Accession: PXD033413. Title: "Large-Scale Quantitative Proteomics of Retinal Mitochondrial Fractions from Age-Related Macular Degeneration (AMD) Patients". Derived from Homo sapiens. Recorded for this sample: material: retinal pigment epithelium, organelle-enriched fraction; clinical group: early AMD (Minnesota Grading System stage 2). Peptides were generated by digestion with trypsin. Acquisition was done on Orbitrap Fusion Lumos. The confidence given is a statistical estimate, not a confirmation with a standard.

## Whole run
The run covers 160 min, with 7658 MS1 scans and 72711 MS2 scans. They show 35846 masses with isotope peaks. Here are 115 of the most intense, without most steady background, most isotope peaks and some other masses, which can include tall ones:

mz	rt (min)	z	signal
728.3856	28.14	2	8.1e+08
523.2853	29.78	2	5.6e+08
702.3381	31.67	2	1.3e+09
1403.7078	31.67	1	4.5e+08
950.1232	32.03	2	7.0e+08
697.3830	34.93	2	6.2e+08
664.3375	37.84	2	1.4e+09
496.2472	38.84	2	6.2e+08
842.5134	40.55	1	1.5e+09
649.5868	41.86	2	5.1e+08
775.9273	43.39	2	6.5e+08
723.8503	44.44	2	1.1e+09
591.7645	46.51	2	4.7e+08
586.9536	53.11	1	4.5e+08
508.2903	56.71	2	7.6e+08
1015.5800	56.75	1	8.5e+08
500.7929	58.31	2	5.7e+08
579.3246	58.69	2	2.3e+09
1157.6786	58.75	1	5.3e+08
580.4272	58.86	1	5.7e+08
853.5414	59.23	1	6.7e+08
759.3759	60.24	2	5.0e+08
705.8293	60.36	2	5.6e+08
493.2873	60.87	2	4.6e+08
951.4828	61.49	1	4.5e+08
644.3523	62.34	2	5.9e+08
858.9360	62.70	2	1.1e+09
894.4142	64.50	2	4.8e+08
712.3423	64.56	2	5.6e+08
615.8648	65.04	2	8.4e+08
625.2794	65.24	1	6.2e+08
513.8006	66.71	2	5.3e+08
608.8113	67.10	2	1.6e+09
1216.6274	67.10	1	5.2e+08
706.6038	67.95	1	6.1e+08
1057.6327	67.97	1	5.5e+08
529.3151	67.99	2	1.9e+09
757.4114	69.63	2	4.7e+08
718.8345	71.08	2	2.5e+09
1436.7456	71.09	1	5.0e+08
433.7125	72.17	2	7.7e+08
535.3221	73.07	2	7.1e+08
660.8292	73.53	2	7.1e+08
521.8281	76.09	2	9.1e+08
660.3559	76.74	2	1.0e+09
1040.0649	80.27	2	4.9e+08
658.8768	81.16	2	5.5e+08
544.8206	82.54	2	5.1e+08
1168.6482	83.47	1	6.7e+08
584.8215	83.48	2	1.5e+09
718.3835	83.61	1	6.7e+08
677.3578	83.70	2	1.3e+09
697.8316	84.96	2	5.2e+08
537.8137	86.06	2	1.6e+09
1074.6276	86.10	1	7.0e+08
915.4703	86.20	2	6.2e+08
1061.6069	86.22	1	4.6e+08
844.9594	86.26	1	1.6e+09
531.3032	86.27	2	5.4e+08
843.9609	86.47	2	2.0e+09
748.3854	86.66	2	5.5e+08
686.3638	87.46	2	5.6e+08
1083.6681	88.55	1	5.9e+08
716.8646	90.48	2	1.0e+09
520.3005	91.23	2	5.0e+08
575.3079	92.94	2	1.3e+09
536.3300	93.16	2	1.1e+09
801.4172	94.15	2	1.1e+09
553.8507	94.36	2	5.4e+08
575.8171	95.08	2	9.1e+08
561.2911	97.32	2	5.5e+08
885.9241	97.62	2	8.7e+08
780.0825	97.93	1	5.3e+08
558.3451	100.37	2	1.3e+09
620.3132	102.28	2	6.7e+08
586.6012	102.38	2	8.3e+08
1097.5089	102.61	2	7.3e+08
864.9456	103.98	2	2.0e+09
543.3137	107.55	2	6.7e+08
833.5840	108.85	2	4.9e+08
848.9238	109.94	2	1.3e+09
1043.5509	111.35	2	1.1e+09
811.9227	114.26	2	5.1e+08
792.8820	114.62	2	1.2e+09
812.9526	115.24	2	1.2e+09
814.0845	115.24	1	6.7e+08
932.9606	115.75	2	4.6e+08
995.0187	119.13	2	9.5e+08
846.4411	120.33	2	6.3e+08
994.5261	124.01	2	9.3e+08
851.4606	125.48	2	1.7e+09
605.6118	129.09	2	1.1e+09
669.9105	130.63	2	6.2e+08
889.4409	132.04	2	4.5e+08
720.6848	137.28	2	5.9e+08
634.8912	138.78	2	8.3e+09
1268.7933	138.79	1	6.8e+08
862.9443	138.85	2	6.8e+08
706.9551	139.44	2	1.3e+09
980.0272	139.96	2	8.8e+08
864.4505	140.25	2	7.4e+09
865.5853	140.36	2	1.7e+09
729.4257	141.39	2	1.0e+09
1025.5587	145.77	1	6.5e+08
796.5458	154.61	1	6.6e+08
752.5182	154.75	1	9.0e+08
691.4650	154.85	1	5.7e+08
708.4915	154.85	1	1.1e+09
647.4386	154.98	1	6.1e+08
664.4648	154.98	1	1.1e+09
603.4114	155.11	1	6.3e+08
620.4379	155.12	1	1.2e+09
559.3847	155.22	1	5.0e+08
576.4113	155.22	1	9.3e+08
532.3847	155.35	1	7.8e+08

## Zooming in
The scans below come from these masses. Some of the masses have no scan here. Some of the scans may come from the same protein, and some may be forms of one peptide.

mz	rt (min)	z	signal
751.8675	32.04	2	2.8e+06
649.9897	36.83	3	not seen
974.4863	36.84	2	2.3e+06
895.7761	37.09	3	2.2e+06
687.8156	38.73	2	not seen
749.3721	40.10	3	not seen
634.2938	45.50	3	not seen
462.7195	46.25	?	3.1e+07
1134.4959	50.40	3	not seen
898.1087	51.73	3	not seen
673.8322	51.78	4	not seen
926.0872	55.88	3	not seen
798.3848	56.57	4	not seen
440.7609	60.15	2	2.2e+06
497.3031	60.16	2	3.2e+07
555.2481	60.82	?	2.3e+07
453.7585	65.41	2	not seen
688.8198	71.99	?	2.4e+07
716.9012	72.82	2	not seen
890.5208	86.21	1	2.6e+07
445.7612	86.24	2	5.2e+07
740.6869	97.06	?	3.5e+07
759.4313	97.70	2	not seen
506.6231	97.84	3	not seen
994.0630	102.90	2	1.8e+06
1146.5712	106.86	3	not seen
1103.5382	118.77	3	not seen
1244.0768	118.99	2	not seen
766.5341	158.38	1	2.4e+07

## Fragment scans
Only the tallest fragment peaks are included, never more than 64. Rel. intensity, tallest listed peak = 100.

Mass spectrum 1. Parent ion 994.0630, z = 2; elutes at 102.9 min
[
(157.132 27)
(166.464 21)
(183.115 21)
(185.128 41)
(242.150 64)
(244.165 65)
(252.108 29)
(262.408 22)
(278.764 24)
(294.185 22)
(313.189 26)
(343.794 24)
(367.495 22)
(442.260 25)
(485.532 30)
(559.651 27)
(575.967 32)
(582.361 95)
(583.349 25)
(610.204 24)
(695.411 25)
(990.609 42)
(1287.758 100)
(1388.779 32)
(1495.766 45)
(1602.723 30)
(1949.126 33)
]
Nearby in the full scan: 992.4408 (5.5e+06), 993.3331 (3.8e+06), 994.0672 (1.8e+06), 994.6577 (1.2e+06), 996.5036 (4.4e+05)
Peptide call: LQ[Deamidated]ARETPSLPTPIPLQPK
How sure: about even
Other possibilities: LQARETPSLPTPIPLQPK selected as M+1 (less likely)
The extra dalton could be deamidation or an isotope peak.
Source protein: Cyclic nucleotide-gated channel beta-1 (CNGB1, Q14028), if the peptide is right
Fragment annotation under the best match:
[
(157.132 27) unknown
(166.464 21) unknown
(183.115 21) unknown
(185.128 41) unknown
(242.150 64) unknown
(244.165 65) y2
(252.108 29) unknown
(262.408 22) unknown
(278.764 24) unknown
(294.185 22) unknown
(313.189 26) unknown
(343.794 24) unknown
(367.495 22) unknown
(442.260 25) unknown
(485.532 30) unknown
(559.651 27) unknown
(575.967 32) unknown
(582.361 95) y5
(583.349 25) unknown
(610.204 24) unknown
(695.411 25) unknown
(990.609 42) y9
(1287.758 100) y12
(1388.779 32) unknown
(1495.766 45) unknown
(1602.723 30) unknown
(1949.126 33) unknown
]

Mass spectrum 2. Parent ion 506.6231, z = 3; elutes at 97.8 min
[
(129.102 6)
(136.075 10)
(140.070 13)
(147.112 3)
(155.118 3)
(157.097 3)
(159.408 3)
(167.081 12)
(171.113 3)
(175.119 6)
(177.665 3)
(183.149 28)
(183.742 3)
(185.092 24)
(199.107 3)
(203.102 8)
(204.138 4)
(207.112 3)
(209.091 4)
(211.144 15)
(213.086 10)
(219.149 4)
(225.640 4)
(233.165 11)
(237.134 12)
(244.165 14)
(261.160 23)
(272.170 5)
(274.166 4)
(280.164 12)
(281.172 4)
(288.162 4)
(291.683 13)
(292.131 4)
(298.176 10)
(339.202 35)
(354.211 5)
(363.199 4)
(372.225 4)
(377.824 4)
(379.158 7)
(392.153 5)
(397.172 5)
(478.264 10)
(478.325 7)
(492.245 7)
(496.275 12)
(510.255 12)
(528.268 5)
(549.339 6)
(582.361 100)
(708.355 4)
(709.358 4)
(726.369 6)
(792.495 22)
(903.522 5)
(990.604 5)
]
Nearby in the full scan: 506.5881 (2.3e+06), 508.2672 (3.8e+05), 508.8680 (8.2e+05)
Peptide call: ETPSLPTPIPLQPK
How sure: highly likely
Source protein: Cyclic nucleotide-gated channel beta-1 (CNGB1, Q14028)
Fragment annotation:
[
(129.102 6) y1-H2O
(136.075 10) unknown
(140.070 13) unknown
(147.112 3) y1
(155.118 3) unknown
(157.097 3) unknown
(159.408 3) unknown
(167.081 12) unknown
(171.113 3) unknown
(175.119 6) unknown
(177.665 3) unknown
(183.149 28) unknown
(183.742 3) unknown
(185.092 24) unknown
(199.107 3) unknown
(203.102 8) a2
(204.138 4) unknown
(207.112 3) unknown
(209.091 4) unknown
(211.144 15) unknown
(213.086 10) b2-H2O
(219.149 4) unknown
(225.640 4) unknown
(233.165 11) unknown
(237.134 12) unknown
(244.165 14) y2
(261.160 23) unknown
(272.170 5) unknown
(274.166 4) unknown
(280.164 12) internal PSL-H2O
(281.172 4) unknown
(288.162 4) unknown
(291.683 13) y5^2+
(292.131 4) unknown
(298.176 10) internal PSL
(339.202 35) internal PLQ
(354.211 5) y3-H2O
(363.199 4) unknown
(372.225 4) y3
(377.824 4) unknown
(379.158 7) unknown
(392.153 5) unknown
(397.172 5) b4-H2O
(478.264 10) unknown
(478.325 7) unknown
(492.245 7) unknown
(496.275 12) internal PSLPT
(510.255 12) b5-H2O
(528.268 5) b5
(549.339 6) internal PIPLQ
(582.361 100) y5
(708.355 4) b7-H2O
(709.358 4) unknown
(726.369 6) b7
(792.495 22) y7
(903.522 5) unknown
(990.604 5) y9
]

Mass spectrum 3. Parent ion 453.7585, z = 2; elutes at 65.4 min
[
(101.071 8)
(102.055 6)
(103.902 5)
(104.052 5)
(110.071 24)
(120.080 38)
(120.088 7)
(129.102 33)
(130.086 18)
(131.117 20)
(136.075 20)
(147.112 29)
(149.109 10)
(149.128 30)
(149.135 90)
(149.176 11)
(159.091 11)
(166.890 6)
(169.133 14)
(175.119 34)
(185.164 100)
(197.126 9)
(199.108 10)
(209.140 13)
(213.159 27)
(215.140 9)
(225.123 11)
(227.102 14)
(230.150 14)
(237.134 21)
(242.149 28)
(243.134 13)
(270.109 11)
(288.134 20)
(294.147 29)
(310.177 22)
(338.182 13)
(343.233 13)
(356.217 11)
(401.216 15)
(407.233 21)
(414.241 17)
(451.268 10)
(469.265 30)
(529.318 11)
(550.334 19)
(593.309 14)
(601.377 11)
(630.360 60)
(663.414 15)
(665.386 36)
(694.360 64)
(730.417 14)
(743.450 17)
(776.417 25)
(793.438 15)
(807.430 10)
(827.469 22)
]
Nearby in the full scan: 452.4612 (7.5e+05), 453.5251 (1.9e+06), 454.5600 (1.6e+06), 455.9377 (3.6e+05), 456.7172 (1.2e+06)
Peptide call: VLTWLM[Oxidation]K
How sure: almost certain
Source protein: Cyclic nucleotide-gated channel beta-1 (CNGB1, Q14028)
Fragment annotation:
[
(101.071 8) unknown
(102.055 6) unknown
(103.902 5) unknown
(104.052 5) immonium M
(110.071 24) unknown
(120.080 38) unknown
(120.088 7) unknown
(129.102 33) y1-H2O
(130.086 18) y1-NH3
(131.117 20) unknown
(136.075 20) unknown
(147.112 29) y1
(149.109 10) unknown
(149.128 30) unknown
(149.135 90) unknown
(149.176 11) unknown
(159.091 11) immonium W
(166.890 6) unknown
(169.133 14) unknown
(175.119 34) unknown
(185.164 100) a2
(197.126 9) unknown
(199.108 10) unknown
(209.140 13) unknown
(213.159 27) b2
(215.140 9) unknown
(225.123 11) unknown
(227.102 14) unknown
(230.150 14) y2-CH4SO
(237.134 21) unknown
(242.149 28) unknown
(243.134 13) unknown
(270.109 11) unknown
(288.134 20) unknown
(294.147 29) y2
(310.177 22) unknown
(338.182 13) unknown
(343.233 13) y3-CH4SO
(356.217 11) unknown
(401.216 15) internal LTW
(407.233 21) y3
(414.241 17) unknown
(451.268 10) unknown
(469.265 30) unknown
(529.318 11) unknown
(550.334 19) unknown
(593.309 14) y4
(601.377 11) unknown
(630.360 60) y5-CH4SO
(663.414 15) unknown
(665.386 36) unknown
(694.360 64) y5
(730.417 14) unknown
(743.450 17) unknown
(776.417 25) unknown
(793.438 15) unknown
(807.430 10) unknown
(827.469 22) unknown
]

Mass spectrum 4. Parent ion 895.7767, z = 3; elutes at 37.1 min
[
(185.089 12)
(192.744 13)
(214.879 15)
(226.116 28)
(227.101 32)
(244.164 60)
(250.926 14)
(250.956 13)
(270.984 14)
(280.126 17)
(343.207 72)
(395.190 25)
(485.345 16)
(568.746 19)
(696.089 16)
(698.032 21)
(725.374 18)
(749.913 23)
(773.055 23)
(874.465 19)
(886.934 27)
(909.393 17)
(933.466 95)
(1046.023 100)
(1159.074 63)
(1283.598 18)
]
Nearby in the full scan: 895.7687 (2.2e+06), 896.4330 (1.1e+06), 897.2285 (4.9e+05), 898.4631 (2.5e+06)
Peptide call: EAPAPEPQPGSQAQTSSLPPTRDPAR
How sure: about even
Source protein: Cyclic nucleotide-gated channel beta-1 (CNGB1, Q14028), if the peptide is right
Fragment annotation:
[
(185.089 12) unknown
(192.744 13) unknown
(214.879 15) unknown
(226.116 28) internal PQ
(227.101 32) internal PE
(244.164 60) unknown
(250.926 14) unknown
(250.956 13) unknown
(270.984 14) unknown
(280.126 17) b3-H2O
(343.207 72) y3
(395.190 25) internal PAPE
(485.345 16) unknown
(568.746 19) unknown
(696.089 16) unknown
(698.032 21) unknown
(725.374 18) unknown
(749.913 23) unknown
(773.055 23) unknown
(874.465 19) unknown
(886.934 27) unknown
(909.393 17) unknown
(933.466 95) y18^2+
(1046.023 100) y20^2+
(1159.074 63) y22^2+
(1283.598 18) unknown
]

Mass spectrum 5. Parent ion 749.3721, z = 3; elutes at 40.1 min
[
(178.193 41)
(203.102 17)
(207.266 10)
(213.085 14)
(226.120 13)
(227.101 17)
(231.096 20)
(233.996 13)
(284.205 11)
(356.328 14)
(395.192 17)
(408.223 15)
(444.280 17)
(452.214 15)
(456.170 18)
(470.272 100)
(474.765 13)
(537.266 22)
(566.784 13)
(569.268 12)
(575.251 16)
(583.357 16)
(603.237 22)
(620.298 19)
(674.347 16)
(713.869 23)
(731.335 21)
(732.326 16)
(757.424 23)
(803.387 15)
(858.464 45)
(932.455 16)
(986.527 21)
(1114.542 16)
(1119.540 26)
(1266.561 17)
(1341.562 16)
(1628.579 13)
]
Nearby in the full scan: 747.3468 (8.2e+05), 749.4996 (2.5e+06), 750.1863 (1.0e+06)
Peptide call: EAPAPEPQPGSQAQTSSLPPTR
How sure: highly likely
Source protein: Cyclic nucleotide-gated channel beta-1 (CNGB1, Q14028)
Fragment annotation:
[
(178.193 41) unknown
(203.102 17) unknown
(207.266 10) unknown
(213.085 14) unknown
(226.120 13) unknown
(227.101 17) unknown
(231.096 20) unknown
(233.996 13) unknown
(284.205 11) unknown
(356.328 14) unknown
(395.192 17) internal PAPE
(408.223 15) unknown
(444.280 17) unknown
(452.214 15) internal PEPQ
(456.170 18) unknown
(470.272 100) y4
(474.765 13) unknown
(537.266 22) unknown
(566.784 13) unknown
(569.268 12) internal PGSQAQ
(575.251 16) unknown
(583.357 16) y5
(603.237 22) unknown
(620.298 19) unknown
(674.347 16) unknown
(713.869 23) y14^2+
(731.335 21) unknown
(732.326 16) unknown
(757.424 23) y7
(803.387 15) unknown
(858.464 45) y8
(932.455 16) unknown
(986.527 21) y9
(1114.542 16) unknown
(1119.540 26) unknown
(1266.561 17) unknown
(1341.562 16) unknown
(1628.579 13) unknown
]

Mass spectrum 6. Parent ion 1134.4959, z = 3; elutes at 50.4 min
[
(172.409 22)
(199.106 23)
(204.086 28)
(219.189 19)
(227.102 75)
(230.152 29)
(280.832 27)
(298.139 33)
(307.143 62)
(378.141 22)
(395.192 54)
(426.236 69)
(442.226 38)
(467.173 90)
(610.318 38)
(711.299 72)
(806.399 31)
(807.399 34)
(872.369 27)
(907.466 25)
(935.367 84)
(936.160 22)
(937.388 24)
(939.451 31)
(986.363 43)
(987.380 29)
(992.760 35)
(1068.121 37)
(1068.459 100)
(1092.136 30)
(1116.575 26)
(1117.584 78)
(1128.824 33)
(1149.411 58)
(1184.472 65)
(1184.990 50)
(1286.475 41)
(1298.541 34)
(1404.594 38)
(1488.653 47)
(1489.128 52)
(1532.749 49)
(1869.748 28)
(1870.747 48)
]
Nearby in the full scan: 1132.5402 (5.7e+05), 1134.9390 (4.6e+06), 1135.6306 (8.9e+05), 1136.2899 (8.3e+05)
Peptide call: KAPEPAPDTKPAEAEPVEEEHYC[Carbamidomethyl]DMLC[Carbamidomethyl]C[Carbamidomethyl]K
How sure: highly likely
Source protein: Cyclic nucleotide-gated channel beta-1 (CNGB1, Q14028)
Fragment annotation:
[
(172.409 22) unknown
(199.106 23) internal PE-CO
(204.086 28) unknown
(219.189 19) unknown
(227.102 75) internal PE
(230.152 29) internal TK
(280.832 27) unknown
(298.139 33) internal APE
(307.143 62) y2
(378.141 22) unknown
(395.192 54) b8-NH3^2+
(426.236 69) b4
(442.226 38) unknown
(467.173 90) y3
(610.318 38) internal PAPDTK
(711.299 72) y5
(806.399 31) b8
(807.399 34) unknown
(872.369 27) unknown
(907.466 25) b9
(935.367 84) y14^2+
(936.160 22) unknown
(937.388 24) unknown
(939.451 31) unknown
(986.363 43) y7
(987.380 29) unknown
(992.760 35) unknown
(1068.121 37) y27^3+
(1068.459 100) y27^3+ iso1
(1092.136 30) unknown
(1116.575 26) unknown
(1117.584 78) unknown
(1128.824 33) parent-NH3^3+
(1149.411 58) y8
(1184.472 65) unknown
(1184.990 50) unknown
(1286.475 41) y9
(1298.541 34) y21^2+
(1404.594 38) y23^2+
(1488.653 47) y25^2+
(1489.128 52) unknown
(1532.749 49) b15
(1869.748 28) y14
(1870.747 48) y14 iso1
]

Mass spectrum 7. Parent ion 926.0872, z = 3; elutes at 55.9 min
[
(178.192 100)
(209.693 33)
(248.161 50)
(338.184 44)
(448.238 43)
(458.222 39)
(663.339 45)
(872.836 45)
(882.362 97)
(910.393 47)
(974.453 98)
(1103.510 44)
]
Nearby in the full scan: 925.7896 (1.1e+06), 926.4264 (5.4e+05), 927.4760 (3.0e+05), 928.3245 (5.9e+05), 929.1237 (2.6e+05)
Peptide call: AKEEAEEVAEEEAEKEPQDWAETK selected as M+1
How sure: about even
Source protein: Cyclic nucleotide-gated channel beta-1 (CNGB1, Q14028), if the peptide is right
Fragment annotation:
[
(178.192 100) unknown
(209.693 33) unknown
(248.161 50) y2
(338.184 44) unknown
(448.238 43) y4
(458.222 39) b4
(663.339 45) unknown
(872.836 45) unknown
(882.362 97) unknown
(910.393 47) unknown
(974.453 98) y8
(1103.510 44) unknown
]

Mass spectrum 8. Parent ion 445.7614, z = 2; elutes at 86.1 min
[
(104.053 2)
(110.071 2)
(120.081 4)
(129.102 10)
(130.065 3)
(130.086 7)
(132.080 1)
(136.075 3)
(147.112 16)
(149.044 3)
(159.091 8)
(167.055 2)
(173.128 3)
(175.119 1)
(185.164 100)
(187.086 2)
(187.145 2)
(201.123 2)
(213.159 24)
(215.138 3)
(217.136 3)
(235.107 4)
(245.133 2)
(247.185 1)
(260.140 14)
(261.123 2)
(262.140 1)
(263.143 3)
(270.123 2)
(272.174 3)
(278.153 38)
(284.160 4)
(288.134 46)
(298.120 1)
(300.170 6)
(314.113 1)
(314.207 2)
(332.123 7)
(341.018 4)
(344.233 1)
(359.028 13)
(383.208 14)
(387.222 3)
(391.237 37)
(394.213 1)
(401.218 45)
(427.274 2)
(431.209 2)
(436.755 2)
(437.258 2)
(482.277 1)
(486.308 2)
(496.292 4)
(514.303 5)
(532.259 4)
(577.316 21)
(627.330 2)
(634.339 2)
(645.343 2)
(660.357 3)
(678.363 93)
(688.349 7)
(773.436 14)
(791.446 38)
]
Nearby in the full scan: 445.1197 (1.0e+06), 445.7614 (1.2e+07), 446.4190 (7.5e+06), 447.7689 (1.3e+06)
Compared with scan 3, the neutral mass is about 15.99 Da lighter. Recurring here: that scan's b2 and y1. Moved by the same mass: scan 3's y2 to 278.153, y3 to 391.237, y4 to 577.316, y5 to 678.363.
Peptide call: VLTWLMK
How sure: almost certain
Source protein: Cyclic nucleotide-gated channel beta-1 (CNGB1, Q14028)
Fragment annotation:
[
(104.053 2) immonium M
(110.071 2) unknown
(120.081 4) unknown
(129.102 10) y1-H2O
(130.065 3) unknown
(130.086 7) y1-NH3
(132.080 1) unknown
(136.075 3) unknown
(147.112 16) y1
(149.044 3) unknown
(159.091 8) immonium W
(167.055 2) unknown
(173.128 3) unknown
(175.119 1) unknown
(185.164 100) a2
(187.086 2) unknown
(187.145 2) internal LT-CO
(201.123 2) unknown
(213.159 24) b2
(215.138 3) internal LT
(217.136 3) internal LM-CO
(235.107 4) unknown
(245.133 2) internal LM
(247.185 1) unknown
(260.140 14) y2-H2O
(261.123 2) y2-NH3
(262.140 1) unknown
(263.143 3) unknown
(270.123 2) internal TW-H2O
(272.174 3) internal WL-CO
(278.153 38) y2
(284.160 4) unknown
(288.134 46) internal TW
(298.120 1) unknown
(300.170 6) internal WL
(314.113 1) unknown
(314.207 2) b3
(332.123 7) unknown
(341.018 4) unknown
(344.233 1) unknown
(359.028 13) unknown
(383.208 14) internal LTW-H2O
(387.222 3) y6-H2O^2+
(391.237 37) y3
(394.213 1) unknown
(401.218 45) internal LTW
(427.274 2) unknown
(431.209 2) internal WLM
(436.755 2) parent-H2O^2+
(437.258 2) parent-H2O^2+ iso1
(482.277 1) b4-H2O
(486.308 2) unknown
(496.292 4) unknown
(514.303 5) internal LTWL
(532.259 4) internal TWLM
(577.316 21) y4
(627.330 2) unknown
(634.339 2) unknown
(645.343 2) unknown
(660.357 3) y5-H2O
(678.363 93) y5
(688.349 7) unknown
(773.436 14) y6-H2O
(791.446 38) y6
]

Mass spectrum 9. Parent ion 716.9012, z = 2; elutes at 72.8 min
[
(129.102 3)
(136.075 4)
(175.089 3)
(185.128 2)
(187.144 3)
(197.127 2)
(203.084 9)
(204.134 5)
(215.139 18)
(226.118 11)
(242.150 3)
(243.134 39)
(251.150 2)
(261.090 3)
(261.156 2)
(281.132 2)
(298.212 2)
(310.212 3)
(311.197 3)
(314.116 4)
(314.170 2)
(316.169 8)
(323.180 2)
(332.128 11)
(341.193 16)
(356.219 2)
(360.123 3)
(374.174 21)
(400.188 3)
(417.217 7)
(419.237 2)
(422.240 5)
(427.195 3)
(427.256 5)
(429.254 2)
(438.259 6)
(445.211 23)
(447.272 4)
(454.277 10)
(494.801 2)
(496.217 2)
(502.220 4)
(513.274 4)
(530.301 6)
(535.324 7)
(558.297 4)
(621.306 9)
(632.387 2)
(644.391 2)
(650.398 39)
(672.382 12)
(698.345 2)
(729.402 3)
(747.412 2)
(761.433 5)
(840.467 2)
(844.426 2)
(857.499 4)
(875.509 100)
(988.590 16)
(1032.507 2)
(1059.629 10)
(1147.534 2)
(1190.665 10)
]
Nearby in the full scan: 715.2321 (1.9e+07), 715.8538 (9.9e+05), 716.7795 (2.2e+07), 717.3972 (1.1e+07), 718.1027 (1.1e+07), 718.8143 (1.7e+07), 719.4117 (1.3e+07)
Peptide call: LEMALPQPVLHGK
How sure: almost certain
Source protein: Cyclic nucleotide-gated channel beta-1 (CNGB1, Q14028)
Fragment annotation:
[
(129.102 3) y1-H2O
(136.075 4) unknown
(175.089 3) internal MA-CO
(185.128 2) internal AL
(187.144 3) unknown
(197.127 2) internal PV
(203.084 9) internal MA
(204.134 5) y2
(215.139 18) a2
(226.118 11) internal PQ
(242.150 3) unknown
(243.134 39) b2
(251.150 2) internal LH
(261.090 3) internal EM
(261.156 2) unknown
(281.132 2) unknown
(298.212 2) unknown
(310.212 3) internal PVL
(311.197 3) unknown
(314.116 4) internal EMA-H2O
(314.170 2) unknown
(316.169 8) internal MAL
(323.180 2) y3-H2O
(332.128 11) internal EMA
(341.193 16) y3
(356.219 2) unknown
(360.123 3) unknown
(374.174 21) b3
(400.188 3) unknown
(417.217 7) a4
(419.237 2) unknown
(422.240 5) internal PQPV
(427.195 3) unknown
(427.256 5) unknown
(429.254 2) unknown
(438.259 6) y8^2+
(445.211 23) b4
(447.272 4) internal PVLH
(454.277 10) y4
(494.801 2) y9^2+
(496.217 2) unknown
(502.220 4) unknown
(513.274 4) unknown
(530.301 6) a5
(535.324 7) internal PQPVL
(558.297 4) b5
(621.306 9) unknown
(632.387 2) unknown
(644.391 2) unknown
(650.398 39) y6
(672.382 12) internal PQPVLH
(698.345 2) unknown
(729.402 3) unknown
(747.412 2) unknown
(761.433 5) y7-NH3
(840.467 2) unknown
(844.426 2) unknown
(857.499 4) unknown
(875.509 100) y8
(988.590 16) y9
(1032.507 2) unknown
(1059.629 10) y10
(1147.534 2) unknown
(1190.665 10) y11
]

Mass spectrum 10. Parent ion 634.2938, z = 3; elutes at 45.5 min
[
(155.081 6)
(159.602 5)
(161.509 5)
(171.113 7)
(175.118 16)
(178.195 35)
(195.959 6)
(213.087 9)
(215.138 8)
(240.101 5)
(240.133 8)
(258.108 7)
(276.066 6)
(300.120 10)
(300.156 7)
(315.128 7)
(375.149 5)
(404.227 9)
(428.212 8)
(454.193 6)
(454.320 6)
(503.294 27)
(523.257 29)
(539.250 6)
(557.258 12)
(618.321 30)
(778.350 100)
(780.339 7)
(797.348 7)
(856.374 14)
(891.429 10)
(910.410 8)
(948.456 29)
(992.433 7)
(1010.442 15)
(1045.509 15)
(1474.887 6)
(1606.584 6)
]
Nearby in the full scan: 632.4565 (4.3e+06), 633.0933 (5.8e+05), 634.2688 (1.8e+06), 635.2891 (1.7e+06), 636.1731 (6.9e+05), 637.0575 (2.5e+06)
Peptide call: IGEQEPDSPGIC[Carbamidomethyl]DVQTR
How sure: almost certain
Source protein: a variant or close relative of Cyclic nucleotide-gated channel beta-1 (CNGB1, Q14028)
Fragment annotation:
[
(155.081 6) internal PG
(159.602 5) unknown
(161.509 5) unknown
(171.113 7) b2
(175.118 16) y1
(178.195 35) unknown
(195.959 6) unknown
(213.087 9) internal PD
(215.138 8) unknown
(240.101 5) unknown
(240.133 8) unknown
(258.108 7) internal EQ
(276.066 6) internal C[Carbamidomethyl]D
(300.120 10) internal PDS
(300.156 7) b3
(315.128 7) internal GEQ
(375.149 5) unknown
(404.227 9) y3
(428.212 8) b4
(454.193 6) internal PDSPG
(454.320 6) unknown
(503.294 27) y4
(523.257 29) y9^2+
(539.250 6) b5-H2O
(557.258 12) b5
(618.321 30) y5
(778.350 100) y6
(780.339 7) unknown
(797.348 7) unknown
(856.374 14) b8
(891.429 10) y7
(910.410 8) unknown
(948.456 29) y8
(992.433 7) b10-H2O
(1010.442 15) b10
(1045.509 15) y9
(1474.887 6) unknown
(1606.584 6) unknown
]

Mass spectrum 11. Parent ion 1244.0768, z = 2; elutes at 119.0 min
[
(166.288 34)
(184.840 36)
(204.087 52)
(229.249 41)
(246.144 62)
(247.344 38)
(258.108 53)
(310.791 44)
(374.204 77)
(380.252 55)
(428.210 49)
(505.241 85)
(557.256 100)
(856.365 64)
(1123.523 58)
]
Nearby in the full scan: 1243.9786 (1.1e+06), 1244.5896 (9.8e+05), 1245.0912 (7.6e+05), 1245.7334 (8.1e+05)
Against scan 10, the neutral mass is about 586.28 Da heavier. Recurring here: scan 10's b4, b5 and b8.
Peptide call: IGEQEPDSPGIC[Carbamidomethyl]DVQ[Deamidated]TRVMGAGGL
How sure: more likely than not
Other possibilities: IGEQEPDSPGIC[Carbamidomethyl]DVQTRVMGAGGL selected as M+1 (less likely)
The extra dalton could be deamidation or an isotope peak.
Source protein: a variant or close relative of Cyclic nucleotide-gated channel beta-1 (CNGB1, Q14028)
Fragment annotation under the best match:
[
(166.288 34) unknown
(184.840 36) unknown
(204.087 52) unknown
(229.249 41) unknown
(246.144 62) y3
(247.344 38) unknown
(258.108 53) internal EQ
(310.791 44) unknown
(374.204 77) y5
(380.252 55) unknown
(428.210 49) b4
(505.241 85) y6
(557.256 100) b5
(856.365 64) b8
(1123.523 58) b11
]

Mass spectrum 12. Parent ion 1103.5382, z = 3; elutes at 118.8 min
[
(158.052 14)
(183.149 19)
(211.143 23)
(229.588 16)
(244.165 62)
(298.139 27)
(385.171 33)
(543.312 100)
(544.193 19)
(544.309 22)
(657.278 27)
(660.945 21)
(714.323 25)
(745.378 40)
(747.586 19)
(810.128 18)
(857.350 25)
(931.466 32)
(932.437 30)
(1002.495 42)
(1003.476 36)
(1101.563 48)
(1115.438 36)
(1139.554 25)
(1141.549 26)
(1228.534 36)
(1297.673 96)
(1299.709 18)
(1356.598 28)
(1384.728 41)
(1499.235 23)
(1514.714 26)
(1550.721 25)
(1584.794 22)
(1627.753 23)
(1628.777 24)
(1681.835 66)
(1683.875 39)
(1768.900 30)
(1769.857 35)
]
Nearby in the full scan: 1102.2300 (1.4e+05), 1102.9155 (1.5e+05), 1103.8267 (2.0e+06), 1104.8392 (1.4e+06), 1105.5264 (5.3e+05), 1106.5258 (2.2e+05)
Peptide call: LPSEDDEAEELKALSPAESPVVAWSDPTTPK
How sure: almost certain
Source protein: Cyclic nucleotide-gated channel beta-1 (CNGB1, Q14028)
Fragment annotation:
[
(158.052 14) unknown
(183.149 19) a2
(211.143 23) b2
(229.588 16) unknown
(244.165 62) y2
(298.139 27) internal PAE
(385.171 33) internal SPAE
(543.312 100) y5
(544.193 19) unknown
(544.309 22) unknown
(657.278 27) b6
(660.945 21) unknown
(714.323 25) b13^2+
(745.378 40) y7
(747.586 19) unknown
(810.128 18) unknown
(857.350 25) b8
(931.466 32) y8
(932.437 30) unknown
(1002.495 42) y9
(1003.476 36) unknown
(1101.563 48) y10
(1115.438 36) b10
(1139.554 25) unknown
(1141.549 26) unknown
(1228.534 36) b11
(1297.673 96) y12
(1299.709 18) unknown
(1356.598 28) b12
(1384.728 41) y13
(1499.235 23) unknown
(1514.714 26) unknown
(1550.721 25) unknown
(1584.794 22) y15
(1627.753 23) b15
(1628.777 24) unknown
(1681.835 66) y16
(1683.875 39) unknown
(1768.900 30) y17
(1769.857 35) unknown
]

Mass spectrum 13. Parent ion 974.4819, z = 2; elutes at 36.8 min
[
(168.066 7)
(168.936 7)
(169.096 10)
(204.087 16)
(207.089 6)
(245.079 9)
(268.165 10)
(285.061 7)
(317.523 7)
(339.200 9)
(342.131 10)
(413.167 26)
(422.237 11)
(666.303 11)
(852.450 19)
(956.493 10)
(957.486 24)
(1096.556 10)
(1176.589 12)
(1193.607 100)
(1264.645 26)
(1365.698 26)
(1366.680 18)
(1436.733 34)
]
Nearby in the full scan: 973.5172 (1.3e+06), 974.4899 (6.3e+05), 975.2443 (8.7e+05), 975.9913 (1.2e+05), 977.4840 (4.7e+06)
Peptide call: DEPAVATAPPGRPQEMGPK
How sure: highly likely
Source protein: a variant or close relative of Cyclic nucleotide-gated channel beta-1 (CNGB1, Q14028)
Fragment annotation:
[
(168.066 7) unknown
(168.936 7) unknown
(169.096 10) internal PA
(204.087 16) unknown
(207.089 6) unknown
(245.079 9) b2
(268.165 10) internal PAV
(285.061 7) unknown
(317.523 7) unknown
(339.200 9) unknown
(342.131 10) b3
(413.167 26) b4
(422.237 11) unknown
(666.303 11) b7-H2O
(852.450 19) y17^2+
(956.493 10) unknown
(957.486 24) unknown
(1096.556 10) y10
(1176.589 12) y11-NH3
(1193.607 100) y11
(1264.645 26) y12
(1365.698 26) y13
(1366.680 18) unknown
(1436.733 34) y14
]

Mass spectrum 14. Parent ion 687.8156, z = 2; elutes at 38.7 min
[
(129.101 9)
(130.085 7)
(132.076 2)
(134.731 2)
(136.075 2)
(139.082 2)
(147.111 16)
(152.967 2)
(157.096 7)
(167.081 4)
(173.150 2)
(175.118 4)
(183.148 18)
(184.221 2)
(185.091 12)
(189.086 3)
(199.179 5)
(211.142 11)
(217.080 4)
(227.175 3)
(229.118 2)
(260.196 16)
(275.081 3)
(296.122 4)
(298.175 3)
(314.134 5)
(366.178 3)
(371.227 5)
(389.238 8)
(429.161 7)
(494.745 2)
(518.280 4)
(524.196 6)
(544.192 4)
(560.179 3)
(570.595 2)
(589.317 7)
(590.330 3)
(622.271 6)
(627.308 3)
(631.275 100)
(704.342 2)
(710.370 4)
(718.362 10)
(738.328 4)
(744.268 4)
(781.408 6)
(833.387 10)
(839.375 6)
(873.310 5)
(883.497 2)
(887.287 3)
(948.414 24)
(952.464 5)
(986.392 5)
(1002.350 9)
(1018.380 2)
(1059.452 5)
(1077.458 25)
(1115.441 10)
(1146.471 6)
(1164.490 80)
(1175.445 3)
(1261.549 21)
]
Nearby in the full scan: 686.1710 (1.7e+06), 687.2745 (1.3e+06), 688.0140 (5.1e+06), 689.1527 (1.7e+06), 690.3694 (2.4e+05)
Peptide call: LPSEDDEAEELK
How sure: almost certain
Source protein: Cyclic nucleotide-gated channel beta-1 (CNGB1, Q14028)
Fragment annotation:
[
(129.101 9) y1-H2O
(130.085 7) y1-NH3
(132.076 2) unknown
(134.731 2) unknown
(136.075 2) unknown
(139.082 2) unknown
(147.111 16) y1
(152.967 2) unknown
(157.096 7) internal PS-CO
(167.081 4) internal PS-H2O
(173.150 2) unknown
(175.118 4) unknown
(183.148 18) a2
(184.221 2) unknown
(185.091 12) internal PS
(189.086 3) internal SE-CO
(199.179 5) unknown
(211.142 11) b2
(217.080 4) internal SE
(227.175 3) unknown
(229.118 2) unknown
(260.196 16) y2
(275.081 3) unknown
(296.122 4) internal PSE-H2O
(298.175 3) b3
(314.134 5) internal PSE
(366.178 3) unknown
(371.227 5) y3-H2O
(389.238 8) y3
(429.161 7) internal PSED
(494.745 2) unknown
(518.280 4) y4
(524.196 6) unknown
(544.192 4) unknown
(560.179 3) unknown
(570.595 2) unknown
(589.317 7) y5
(590.330 3) unknown
(622.271 6) y11-H2O^2+
(627.308 3) unknown
(631.275 100) y11^2+
(704.342 2) unknown
(710.370 4) unknown
(718.362 10) y6
(738.328 4) unknown
(744.268 4) unknown
(781.408 6) unknown
(833.387 10) y7
(839.375 6) unknown
(873.310 5) unknown
(883.497 2) unknown
(887.287 3) unknown
(948.414 24) y8
(952.464 5) unknown
(986.392 5) b9
(1002.350 9) unknown
(1018.380 2) unknown
(1059.452 5) y9-H2O
(1077.458 25) y9
(1115.441 10) b10
(1146.471 6) y10-H2O
(1164.490 80) y10
(1175.445 3) unknown
(1261.549 21) y11
]

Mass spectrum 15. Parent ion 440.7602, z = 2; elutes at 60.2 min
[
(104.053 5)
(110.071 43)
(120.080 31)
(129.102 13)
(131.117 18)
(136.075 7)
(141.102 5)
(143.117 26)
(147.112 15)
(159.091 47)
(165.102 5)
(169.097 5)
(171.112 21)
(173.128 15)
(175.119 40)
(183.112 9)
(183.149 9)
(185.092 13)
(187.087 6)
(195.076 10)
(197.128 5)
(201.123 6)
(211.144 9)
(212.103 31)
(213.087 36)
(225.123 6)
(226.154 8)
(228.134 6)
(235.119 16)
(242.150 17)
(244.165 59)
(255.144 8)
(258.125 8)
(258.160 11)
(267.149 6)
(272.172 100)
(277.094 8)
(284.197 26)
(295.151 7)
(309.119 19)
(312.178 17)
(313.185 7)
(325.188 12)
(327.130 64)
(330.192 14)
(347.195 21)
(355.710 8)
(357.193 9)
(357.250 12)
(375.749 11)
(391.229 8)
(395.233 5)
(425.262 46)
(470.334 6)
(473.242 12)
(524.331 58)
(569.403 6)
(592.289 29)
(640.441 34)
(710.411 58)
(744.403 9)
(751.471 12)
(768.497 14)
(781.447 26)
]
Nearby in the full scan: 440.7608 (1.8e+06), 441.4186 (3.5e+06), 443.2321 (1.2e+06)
Peptide call: VAWVLHR
How sure: almost certain
Source protein: Cyclic nucleotide-gated channel beta-1 (CNGB1, Q14028)
Fragment annotation:
[
(104.053 5) unknown
(110.071 43) immonium H
(120.080 31) unknown
(129.102 13) unknown
(131.117 18) unknown
(136.075 7) unknown
(141.102 5) unknown
(143.117 26) a2
(147.112 15) unknown
(159.091 47) immonium W
(165.102 5) unknown
(169.097 5) unknown
(171.112 21) b2
(173.128 15) unknown
(175.119 40) y1
(183.112 9) unknown
(183.149 9) unknown
(185.092 13) unknown
(187.087 6) unknown
(195.076 10) unknown
(197.128 5) unknown
(201.123 6) unknown
(211.144 9) unknown
(212.103 31) unknown
(213.087 36) unknown
(225.123 6) unknown
(226.154 8) unknown
(228.134 6) unknown
(235.119 16) unknown
(242.150 17) unknown
(244.165 59) unknown
(255.144 8) unknown
(258.125 8) unknown
(258.160 11) unknown
(267.149 6) unknown
(272.172 100) unknown
(277.094 8) unknown
(284.197 26) unknown
(295.151 7) y2-NH3
(309.119 19) unknown
(312.178 17) y2
(313.185 7) unknown
(325.188 12) unknown
(327.130 64) unknown
(330.192 14) unknown
(347.195 21) y5-NH3^2+
(355.710 8) y5^2+
(357.193 9) b3
(357.250 12) unknown
(375.749 11) unknown
(391.229 8) y6^2+
(395.233 5) unknown
(425.262 46) y3
(470.334 6) unknown
(473.242 12) unknown
(524.331 58) y4
(569.403 6) unknown
(592.289 29) unknown
(640.441 34) unknown
(710.411 58) y5
(744.403 9) unknown
(751.471 12) unknown
(768.497 14) unknown
(781.447 26) y6
]

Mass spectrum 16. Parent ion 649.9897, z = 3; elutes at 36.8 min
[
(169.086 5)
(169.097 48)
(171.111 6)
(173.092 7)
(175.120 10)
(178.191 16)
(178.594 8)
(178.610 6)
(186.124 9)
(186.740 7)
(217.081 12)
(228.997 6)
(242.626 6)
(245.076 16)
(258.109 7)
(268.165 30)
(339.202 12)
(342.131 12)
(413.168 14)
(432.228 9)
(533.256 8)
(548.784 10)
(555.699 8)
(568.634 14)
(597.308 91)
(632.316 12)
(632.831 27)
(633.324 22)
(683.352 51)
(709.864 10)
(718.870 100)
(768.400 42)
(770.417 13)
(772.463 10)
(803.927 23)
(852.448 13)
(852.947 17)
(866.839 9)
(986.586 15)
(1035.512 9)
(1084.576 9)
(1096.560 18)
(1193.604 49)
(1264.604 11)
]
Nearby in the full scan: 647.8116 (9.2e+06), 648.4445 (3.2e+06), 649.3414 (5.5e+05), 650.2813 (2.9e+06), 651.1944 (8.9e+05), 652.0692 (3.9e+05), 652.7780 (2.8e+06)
The same neutral mass as scan 13, at another charge and at about the same time. Shared peaks include that scan's b2, b3, b4, y10, y11 and y17^2+.
Peptide call: DEPAVATAPPGRPQEMGPK
How sure: almost certain
Source protein: a variant or close relative of Cyclic nucleotide-gated channel beta-1 (CNGB1, Q14028)
Fragment annotation:
[
(169.086 5) unknown
(169.097 48) internal PA
(171.111 6) unknown
(173.092 7) internal AT
(175.120 10) unknown
(178.191 16) unknown
(178.594 8) unknown
(178.610 6) unknown
(186.124 9) unknown
(186.740 7) unknown
(217.081 12) a2
(228.997 6) unknown
(242.626 6) unknown
(245.076 16) b2
(258.109 7) internal QE
(268.165 30) internal PAV
(339.202 12) internal PAVA
(342.131 12) b3
(413.168 14) b4
(432.228 9) y4
(533.256 8) unknown
(548.784 10) y10^2+
(555.699 8) unknown
(568.634 14) y17^3+
(597.308 91) y11^2+
(632.316 12) unknown
(632.831 27) y12^2+
(633.324 22) unknown
(683.352 51) y13^2+
(709.864 10) y14-H2O^2+
(718.870 100) y14^2+
(768.400 42) y15^2+
(770.417 13) unknown
(772.463 10) unknown
(803.927 23) y16^2+
(852.448 13) y17^2+
(852.947 17) y17^2+ iso1
(866.839 9) unknown
(986.586 15) unknown
(1035.512 9) unknown
(1084.576 9) unknown
(1096.560 18) y10
(1193.604 49) y11
(1264.604 11) unknown
]

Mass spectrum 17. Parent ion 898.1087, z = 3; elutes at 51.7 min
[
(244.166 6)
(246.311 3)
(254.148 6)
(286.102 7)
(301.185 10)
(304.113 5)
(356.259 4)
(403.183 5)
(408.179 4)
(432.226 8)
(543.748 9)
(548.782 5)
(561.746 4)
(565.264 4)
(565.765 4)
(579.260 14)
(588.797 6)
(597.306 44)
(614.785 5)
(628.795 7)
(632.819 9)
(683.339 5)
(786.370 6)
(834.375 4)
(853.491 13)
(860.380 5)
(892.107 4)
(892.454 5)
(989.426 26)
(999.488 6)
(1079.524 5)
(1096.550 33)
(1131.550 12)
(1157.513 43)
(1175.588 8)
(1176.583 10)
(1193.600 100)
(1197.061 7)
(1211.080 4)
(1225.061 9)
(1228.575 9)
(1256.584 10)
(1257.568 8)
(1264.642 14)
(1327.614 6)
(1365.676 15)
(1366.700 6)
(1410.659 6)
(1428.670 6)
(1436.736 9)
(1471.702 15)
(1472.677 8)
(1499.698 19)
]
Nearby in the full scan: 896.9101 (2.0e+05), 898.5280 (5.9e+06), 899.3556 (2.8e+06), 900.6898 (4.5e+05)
Relative to scan 13, the neutral mass is about 744.36 Da heavier. Recurring here: scan 13's y10, y11, y12, y13 and y14. Moved by the same mass: that scan's b2 to 989.426 (b8 here), b4 to 1157.513 (b10 here).
Peptide call: SSEVWRDEPAVATAPPGRPQEMGPK
How sure: almost certain
Source protein: a variant or close relative of Cyclic nucleotide-gated channel beta-1 (CNGB1, Q14028)
Fragment annotation:
[
(244.166 6) y2
(246.311 3) unknown
(254.148 6) unknown
(286.102 7) b3-H2O
(301.185 10) y3
(304.113 5) b3
(356.259 4) unknown
(403.183 5) b4
(408.179 4) unknown
(432.226 8) y4
(543.748 9) b9^2+
(548.782 5) y10^2+
(561.746 4) unknown
(565.264 4) unknown
(565.765 4) unknown
(579.260 14) b10^2+
(588.797 6) y11-NH3^2+
(597.306 44) y11^2+
(614.785 5) unknown
(628.795 7) b11^2+
(632.819 9) y12^2+
(683.339 5) y13^2+
(786.370 6) y7
(834.375 4) unknown
(853.491 13) unknown
(860.380 5) b7
(892.107 4) parent-H2O^3+
(892.454 5) unknown
(989.426 26) b8
(999.488 6) y9
(1079.524 5) y10-NH3
(1096.550 33) y10
(1131.550 12) unknown
(1157.513 43) b10
(1175.588 8) y11-H2O
(1176.583 10) y11-NH3
(1193.600 100) y11
(1197.061 7) unknown
(1211.080 4) unknown
(1225.061 9) b23^2+
(1228.575 9) unknown
(1256.584 10) b11
(1257.568 8) unknown
(1264.642 14) y12
(1327.614 6) b12
(1365.676 15) y13
(1366.700 6) unknown
(1410.659 6) b13-H2O
(1428.670 6) b13
(1436.736 9) y14
(1471.702 15) a14
(1472.677 8) unknown
(1499.698 19) b14
]

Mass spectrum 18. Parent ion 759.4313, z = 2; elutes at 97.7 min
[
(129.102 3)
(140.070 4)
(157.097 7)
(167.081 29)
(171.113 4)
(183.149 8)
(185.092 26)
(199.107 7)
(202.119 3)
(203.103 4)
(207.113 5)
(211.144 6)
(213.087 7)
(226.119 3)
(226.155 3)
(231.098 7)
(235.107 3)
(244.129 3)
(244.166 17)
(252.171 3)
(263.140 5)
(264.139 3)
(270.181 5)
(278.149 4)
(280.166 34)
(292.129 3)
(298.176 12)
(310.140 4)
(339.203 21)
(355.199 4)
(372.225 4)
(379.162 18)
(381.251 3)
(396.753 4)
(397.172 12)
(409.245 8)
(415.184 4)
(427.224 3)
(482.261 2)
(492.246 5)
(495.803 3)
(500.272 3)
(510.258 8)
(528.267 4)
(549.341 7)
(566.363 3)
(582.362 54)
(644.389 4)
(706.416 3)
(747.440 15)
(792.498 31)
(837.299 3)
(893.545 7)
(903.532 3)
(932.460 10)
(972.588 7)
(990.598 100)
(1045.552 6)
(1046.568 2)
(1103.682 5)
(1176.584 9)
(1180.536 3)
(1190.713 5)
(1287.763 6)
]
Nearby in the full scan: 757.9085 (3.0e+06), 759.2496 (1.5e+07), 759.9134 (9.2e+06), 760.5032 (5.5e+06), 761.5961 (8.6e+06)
The same neutral mass as scan 2, at another charge and at about the same time. The peaks in common include that scan's b5, y2, y3, y5, y7 and y9.
Peptide call: ETPSLPTPIPLQPK
How sure: almost certain
Source protein: Cyclic nucleotide-gated channel beta-1 (CNGB1, Q14028)
Fragment annotation:
[
(129.102 3) y1-H2O
(140.070 4) unknown
(157.097 7) internal PS-CO
(167.081 29) internal PS-H2O
(171.113 4) internal TP-CO
(183.149 8) internal LP-CO
(185.092 26) internal PS
(199.107 7) internal TP
(202.119 3) unknown
(203.103 4) a2
(207.113 5) unknown
(211.144 6) internal LP
(213.087 7) b2-H2O
(226.119 3) internal QP
(226.155 3) y2-H2O
(231.098 7) b2
(235.107 3) unknown
(244.129 3) unknown
(244.166 17) y2
(252.171 3) unknown
(263.140 5) unknown
(264.139 3) unknown
(270.181 5) unknown
(278.149 4) unknown
(280.166 34) internal PSL-H2O
(292.129 3) unknown
(298.176 12) internal PSL
(310.140 4) b3-H2O
(339.203 21) internal PLQ
(355.199 4) y3-NH3
(372.225 4) y3
(379.162 18) unknown
(381.251 3) unknown
(396.753 4) y7^2+
(397.172 12) b4-H2O
(409.245 8) internal LPTP
(415.184 4) b4
(427.224 3) unknown
(482.261 2) unknown
(492.246 5) unknown
(495.803 3) y9^2+
(500.272 3) a5
(510.258 8) b5-H2O
(528.267 4) b5
(549.341 7) internal PIPLQ
(566.363 3) unknown
(582.362 54) y5
(644.389 4) y12^2+
(706.416 3) unknown
(747.440 15) unknown
(792.498 31) y7
(837.299 3) unknown
(893.545 7) y8
(903.532 3) unknown
(932.460 10) unknown
(972.588 7) y9-H2O
(990.598 100) y9
(1045.552 6) unknown
(1046.568 2) unknown
(1103.682 5) y10
(1176.584 9) unknown
(1180.536 3) unknown
(1190.713 5) y11
(1287.763 6) y12
]

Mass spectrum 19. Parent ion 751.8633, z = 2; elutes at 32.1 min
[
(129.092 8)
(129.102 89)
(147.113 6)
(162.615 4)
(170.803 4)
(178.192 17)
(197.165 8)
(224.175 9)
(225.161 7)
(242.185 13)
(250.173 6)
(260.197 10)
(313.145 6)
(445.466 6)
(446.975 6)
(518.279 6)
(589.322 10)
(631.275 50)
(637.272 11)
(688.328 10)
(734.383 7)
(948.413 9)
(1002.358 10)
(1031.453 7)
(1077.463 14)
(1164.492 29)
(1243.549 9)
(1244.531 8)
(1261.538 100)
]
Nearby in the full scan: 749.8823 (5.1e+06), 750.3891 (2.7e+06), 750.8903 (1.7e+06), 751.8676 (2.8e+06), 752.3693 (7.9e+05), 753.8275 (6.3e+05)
Against scan 14, this peptide measures about 128.10 Da heavier. Recurring here: that scan's y2, y4, y5, y8, y9, y10, y11 and y11^2+. Moved by the same mass: scan 14's b10 to 1243.549 (b11 here).
Peptide call: KLPSEDDEAEELK
How sure: almost certain
Source protein: Cyclic nucleotide-gated channel beta-1 (CNGB1, Q14028)
Fragment annotation:
[
(129.092 8) unknown
(129.102 89) y1-H2O
(147.113 6) y1
(162.615 4) unknown
(170.803 4) unknown
(178.192 17) unknown
(197.165 8) unknown
(224.175 9) b2-H2O
(225.161 7) b2-NH3
(242.185 13) b2
(250.173 6) unknown
(260.197 10) y2
(313.145 6) unknown
(445.466 6) unknown
(446.975 6) unknown
(518.279 6) y4
(589.322 10) y5
(631.275 50) y11^2+
(637.272 11) unknown
(688.328 10) unknown
(734.383 7) unknown
(948.413 9) y8
(1002.358 10) unknown
(1031.453 7) unknown
(1077.463 14) y9
(1164.492 29) y10
(1243.549 9) b11
(1244.531 8) y11-NH3
(1261.538 100) y11
]

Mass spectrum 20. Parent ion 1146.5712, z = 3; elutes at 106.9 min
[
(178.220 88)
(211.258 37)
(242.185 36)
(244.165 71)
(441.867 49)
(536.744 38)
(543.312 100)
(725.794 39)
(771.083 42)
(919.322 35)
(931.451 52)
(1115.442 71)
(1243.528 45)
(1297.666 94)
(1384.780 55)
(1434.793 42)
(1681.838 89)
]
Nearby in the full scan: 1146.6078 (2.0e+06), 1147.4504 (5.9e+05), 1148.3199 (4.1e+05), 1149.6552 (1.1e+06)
Peptide call: KLPSEDDEAEELKALSPAESPVVAWSDPTTPK selected as M+1
How sure: about even
Source protein: Cyclic nucleotide-gated channel beta-1 (CNGB1, Q14028), if the peptide is right
Fragment annotation:
[
(178.220 88) unknown
(211.258 37) unknown
(242.185 36) b2
(244.165 71) y2
(441.867 49) unknown
(536.744 38) unknown
(543.312 100) y5
(725.794 39) unknown
(771.083 42) unknown
(919.322 35) unknown
(931.451 52) y8
(1115.442 71) unknown
(1243.528 45) b11
(1297.666 94) y12
(1384.780 55) unknown
(1434.793 42) unknown
(1681.838 89) y16
]

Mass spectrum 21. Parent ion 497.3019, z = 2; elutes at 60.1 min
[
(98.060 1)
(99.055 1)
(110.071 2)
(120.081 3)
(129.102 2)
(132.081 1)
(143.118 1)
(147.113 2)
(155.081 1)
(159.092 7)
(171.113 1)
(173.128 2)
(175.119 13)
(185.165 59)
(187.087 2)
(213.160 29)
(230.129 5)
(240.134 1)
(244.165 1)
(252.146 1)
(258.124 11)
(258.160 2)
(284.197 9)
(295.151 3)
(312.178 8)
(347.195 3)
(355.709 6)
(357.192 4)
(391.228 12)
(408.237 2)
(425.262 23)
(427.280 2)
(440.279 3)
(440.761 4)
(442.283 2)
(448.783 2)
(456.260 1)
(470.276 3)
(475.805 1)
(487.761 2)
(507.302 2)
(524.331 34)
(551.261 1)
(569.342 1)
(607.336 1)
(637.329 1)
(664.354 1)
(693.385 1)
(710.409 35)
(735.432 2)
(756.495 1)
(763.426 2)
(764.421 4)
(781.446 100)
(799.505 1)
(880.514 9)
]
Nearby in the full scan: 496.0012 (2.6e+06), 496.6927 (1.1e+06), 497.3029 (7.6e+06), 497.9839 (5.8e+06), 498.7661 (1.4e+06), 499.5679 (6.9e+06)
Against scan 15, this peptide measures about 113.08 Da heavier. The two peak together, so the shorter may have broken off the longer in the ion source. Recurring here: scan 15's y1, y2, y3, y4, y5, y5^2+, y6 and y6^2+. Shifted by that mass: that scan's b2 to 284.197 (b3 here), b3 to 470.276 (b4 here).
Peptide call: LVAWVLHR
How sure: almost certain
Source protein: Cyclic nucleotide-gated channel beta-1 (CNGB1, Q14028)
Fragment annotation:
[
(98.060 1) unknown
(99.055 1) unknown
(110.071 2) immonium H
(120.081 3) unknown
(129.102 2) unknown
(132.081 1) unknown
(143.118 1) internal VA-CO
(147.113 2) unknown
(155.081 1) unknown
(159.092 7) immonium W
(171.113 1) internal VA
(173.128 2) unknown
(175.119 13) y1
(185.165 59) a2
(187.087 2) unknown
(213.160 29) b2
(230.129 5) internal AW-CO
(240.134 1) unknown
(244.165 1) unknown
(252.146 1) unknown
(258.124 11) internal AW
(258.160 2) unknown
(284.197 9) b3
(295.151 3) y2-NH3
(312.178 8) y2
(347.195 3) y5-NH3^2+
(355.709 6) y5^2+
(357.192 4) internal VAW
(391.228 12) y6^2+
(408.237 2) y3-NH3
(425.262 23) y3
(427.280 2) unknown
(440.279 3) unknown
(440.761 4) y7^2+
(442.283 2) a4
(448.783 2) unknown
(456.260 1) internal VAWV
(470.276 3) b4
(475.805 1) unknown
(487.761 2) unknown
(507.302 2) y4-NH3
(524.331 34) y4
(551.261 1) unknown
(569.342 1) b5
(607.336 1) unknown
(637.329 1) unknown
(664.354 1) unknown
(693.385 1) y5-NH3
(710.409 35) y5
(735.432 2) unknown
(756.495 1) unknown
(763.426 2) unknown
(764.421 4) y6-NH3
(781.446 100) y6
(799.505 1) unknown
(880.514 9) y7
]

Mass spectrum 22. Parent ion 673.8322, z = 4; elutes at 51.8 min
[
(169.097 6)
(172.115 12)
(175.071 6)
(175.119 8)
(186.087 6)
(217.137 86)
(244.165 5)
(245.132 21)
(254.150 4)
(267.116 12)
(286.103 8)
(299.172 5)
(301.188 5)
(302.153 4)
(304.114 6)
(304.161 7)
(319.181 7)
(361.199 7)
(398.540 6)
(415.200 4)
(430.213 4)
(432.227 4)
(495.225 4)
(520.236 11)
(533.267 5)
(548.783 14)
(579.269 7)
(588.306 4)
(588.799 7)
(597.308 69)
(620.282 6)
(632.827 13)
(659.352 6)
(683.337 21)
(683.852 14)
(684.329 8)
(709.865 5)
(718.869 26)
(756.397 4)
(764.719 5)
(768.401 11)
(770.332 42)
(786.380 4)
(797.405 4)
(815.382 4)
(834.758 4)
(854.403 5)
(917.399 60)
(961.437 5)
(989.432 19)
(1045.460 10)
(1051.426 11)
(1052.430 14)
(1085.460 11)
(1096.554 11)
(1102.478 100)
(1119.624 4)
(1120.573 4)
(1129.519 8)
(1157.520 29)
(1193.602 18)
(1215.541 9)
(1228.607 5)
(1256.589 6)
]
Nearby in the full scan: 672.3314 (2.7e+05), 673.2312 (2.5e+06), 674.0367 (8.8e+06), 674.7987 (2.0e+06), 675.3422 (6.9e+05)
Same neutral mass as scan 17, in a different charge state and at about the same time. The peaks in common include that scan's y3, y4, y7, y10, y10^2+, y11, y11^2+ and y12^2+.
Peptide call: SSEVWRDEPAVATAPPGRPQEMGPK
How sure: almost certain
Source protein: a variant or close relative of Cyclic nucleotide-gated channel beta-1 (CNGB1, Q14028)
Fragment annotation:
[
(169.097 6) unknown
(172.115 12) unknown
(175.071 6) b2
(175.119 8) unknown
(186.087 6) unknown
(217.137 86) unknown
(244.165 5) y2
(245.132 21) unknown
(254.150 4) unknown
(267.116 12) unknown
(286.103 8) b3-H2O
(299.172 5) unknown
(301.188 5) y3
(302.153 4) unknown
(304.114 6) b3
(304.161 7) unknown
(319.181 7) unknown
(361.199 7) unknown
(398.540 6) y11^3+
(415.200 4) y4-NH3
(430.213 4) unknown
(432.227 4) y4
(495.225 4) b8^2+
(520.236 11) unknown
(533.267 5) unknown
(548.783 14) y10^2+
(579.269 7) b10^2+
(588.306 4) y11-H2O^2+
(588.799 7) y11-NH3^2+
(597.308 69) y11^2+
(620.282 6) b11-NH3^2+
(632.827 13) y12^2+
(659.352 6) unknown
(683.337 21) unknown
(683.852 14) unknown
(684.329 8) unknown
(709.865 5) y14-H2O^2+
(718.869 26) y14^2+
(756.397 4) unknown
(764.719 5) unknown
(768.401 11) y15^2+
(770.332 42) unknown
(786.380 4) y7
(797.405 4) unknown
(815.382 4) unknown
(834.758 4) unknown
(854.403 5) unknown
(917.399 60) unknown
(961.437 5) a8
(989.432 19) b8
(1045.460 10) unknown
(1051.426 11) unknown
(1052.430 14) unknown
(1085.460 11) unknown
(1096.554 11) y10
(1102.478 100) unknown
(1119.624 4) unknown
(1120.573 4) unknown
(1129.519 8) a10
(1157.520 29) b10
(1193.602 18) y11
(1215.541 9) unknown
(1228.607 5) unknown
(1256.589 6) b11
]
Probably co-isolated: MIGQFSYSEER (2+), giving y1 175.119, b2 245.132, b3 302.153, y2 304.161, b4 430.213, y4 520.236, y6 770.332, y7 917.399, y8 1045.460, y9 1102.478

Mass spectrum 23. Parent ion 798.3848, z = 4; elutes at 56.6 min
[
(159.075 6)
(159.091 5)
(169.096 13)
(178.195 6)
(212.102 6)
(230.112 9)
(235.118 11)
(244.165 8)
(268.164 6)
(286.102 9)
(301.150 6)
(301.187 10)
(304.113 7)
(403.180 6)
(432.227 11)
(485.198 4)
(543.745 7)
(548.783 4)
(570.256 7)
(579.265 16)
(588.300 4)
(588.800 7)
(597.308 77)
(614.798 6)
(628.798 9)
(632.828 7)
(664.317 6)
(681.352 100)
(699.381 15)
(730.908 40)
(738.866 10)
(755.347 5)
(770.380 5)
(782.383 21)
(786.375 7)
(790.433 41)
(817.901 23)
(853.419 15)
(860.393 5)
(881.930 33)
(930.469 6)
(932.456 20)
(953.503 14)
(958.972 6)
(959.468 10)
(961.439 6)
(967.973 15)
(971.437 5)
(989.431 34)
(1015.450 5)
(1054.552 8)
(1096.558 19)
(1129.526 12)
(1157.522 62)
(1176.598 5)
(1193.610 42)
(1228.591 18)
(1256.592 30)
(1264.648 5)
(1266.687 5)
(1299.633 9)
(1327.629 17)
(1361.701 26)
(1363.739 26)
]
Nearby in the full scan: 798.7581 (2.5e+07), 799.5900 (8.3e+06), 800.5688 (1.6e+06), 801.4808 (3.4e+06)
Peptide call: SSEVWRDEPAVATGAASDPAPPGRPQEMGPK
How sure: almost certain
Source protein: Cyclic nucleotide-gated channel beta-1 (CNGB1, Q14028)
Fragment annotation:
[
(159.075 6) internal TG
(159.091 5) immonium W
(169.096 13) internal PA
(178.195 6) unknown
(212.102 6) internal ATG-H2O
(230.112 9) internal ATG
(235.118 11) unknown
(244.165 8) y2
(268.164 6) internal PAV
(286.102 9) b3-H2O
(301.150 6) internal ATGA
(301.187 10) y3
(304.113 7) b3
(403.180 6) b4
(432.227 11) y4
(485.198 4) unknown
(543.745 7) b9^2+
(548.783 4) y10^2+
(570.256 7) b10-H2O^2+
(579.265 16) b10^2+
(588.300 4) unknown
(588.800 7) y11-NH3^2+
(597.308 77) y11^2+
(614.798 6) unknown
(628.798 9) b11^2+
(632.828 7) y12^2+
(664.317 6) b12^2+
(681.352 100) y13^2+
(699.381 15) unknown
(730.908 40) unknown
(738.866 10) y14^2+
(755.347 5) unknown
(770.380 5) unknown
(782.383 21) y15^2+
(786.375 7) y7
(790.433 41) unknown
(817.901 23) y16^2+
(853.419 15) y17^2+
(860.393 5) b7
(881.930 33) y18^2+
(930.469 6) unknown
(932.456 20) y19^2+
(953.503 14) unknown
(958.972 6) y20-H2O^2+
(959.468 10) y20-NH3^2+
(961.439 6) a8
(967.973 15) y20^2+
(971.437 5) unknown
(989.431 34) b8
(1015.450 5) unknown
(1054.552 8) unknown
(1096.558 19) y10
(1129.526 12) a10
(1157.522 62) b10
(1176.598 5) unknown
(1193.610 42) y11
(1228.591 18) a11
(1256.592 30) b11
(1264.648 5) y12
(1266.687 5) unknown
(1299.633 9) a12
(1327.629 17) b12
(1361.701 26) y13
(1363.739 26) unknown
]

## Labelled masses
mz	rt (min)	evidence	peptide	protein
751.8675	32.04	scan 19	KLPSEDDEAEELK	CNGB1
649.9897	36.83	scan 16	DEPAVATAPPGRPQEMGPK	a variant or close relative of CNGB1
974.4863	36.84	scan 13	DEPAVATAPPGRPQEMGPK	a variant or close relative of CNGB1
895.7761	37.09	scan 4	EAPAPEPQPGSQAQTSSLPPTRDPAR (uncertain)	CNGB1, if the peptide is right
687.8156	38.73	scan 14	LPSEDDEAEELK	CNGB1
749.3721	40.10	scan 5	EAPAPEPQPGSQAQTSSLPPTR	CNGB1
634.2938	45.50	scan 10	IGEQEPDSPGIC[Carbamidomethyl]DVQTR	a variant or close relative of CNGB1
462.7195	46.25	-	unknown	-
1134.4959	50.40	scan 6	KAPEPAPDTKPAEAEPVEEEHYC[Carbamidomethyl]DMLC[Carbamidomethyl]C[Carbamidomethyl]K	CNGB1
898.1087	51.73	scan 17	SSEVWRDEPAVATAPPGRPQEMGPK	a variant or close relative of CNGB1
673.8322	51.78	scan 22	SSEVWRDEPAVATAPPGRPQEMGPK	a variant or close relative of CNGB1
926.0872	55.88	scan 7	AKEEAEEVAEEEAEKEPQDWAETK selected as M+1 (uncertain)	CNGB1, if the peptide is right
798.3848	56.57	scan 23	SSEVWRDEPAVATGAASDPAPPGRPQEMGPK	CNGB1
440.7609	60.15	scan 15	VAWVLHR	CNGB1
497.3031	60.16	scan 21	LVAWVLHR	CNGB1
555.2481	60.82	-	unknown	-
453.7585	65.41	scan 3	VLTWLM[Oxidation]K	CNGB1
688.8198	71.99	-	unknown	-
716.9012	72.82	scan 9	LEMALPQPVLHGK	CNGB1
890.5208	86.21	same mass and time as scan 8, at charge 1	VLTWLMK	CNGB1
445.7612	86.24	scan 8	VLTWLMK	CNGB1
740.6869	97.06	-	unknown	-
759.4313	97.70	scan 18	ETPSLPTPIPLQPK	CNGB1
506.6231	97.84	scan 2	ETPSLPTPIPLQPK	CNGB1
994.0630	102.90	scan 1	LQ[Deamidated]ARETPSLPTPIPLQPK (only a guess)	CNGB1, if the peptide is right
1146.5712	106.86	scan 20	KLPSEDDEAEELKALSPAESPVVAWSDPTTPK selected as M+1 (uncertain)	CNGB1, if the peptide is right
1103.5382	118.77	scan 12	LPSEDDEAEELKALSPAESPVVAWSDPTTPK	CNGB1
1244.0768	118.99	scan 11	IGEQEPDSPGIC[Carbamidomethyl]DVQ[Deamidated]TRVMGAGGL (uncertain)	a variant or close relative of CNGB1
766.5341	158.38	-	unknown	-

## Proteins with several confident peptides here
- Scans 2, 3, 5, 6, 8, 9, 10, 11, 12, 13, 14, 15, 16, 17, 18, 19, 21, 22 and 23: 15 peptides of Cyclic nucleotide-gated channel beta-1 (CNGB1, Q14028) or of its close relatives. Scans 1, 4, 7 and 20 may belong here too.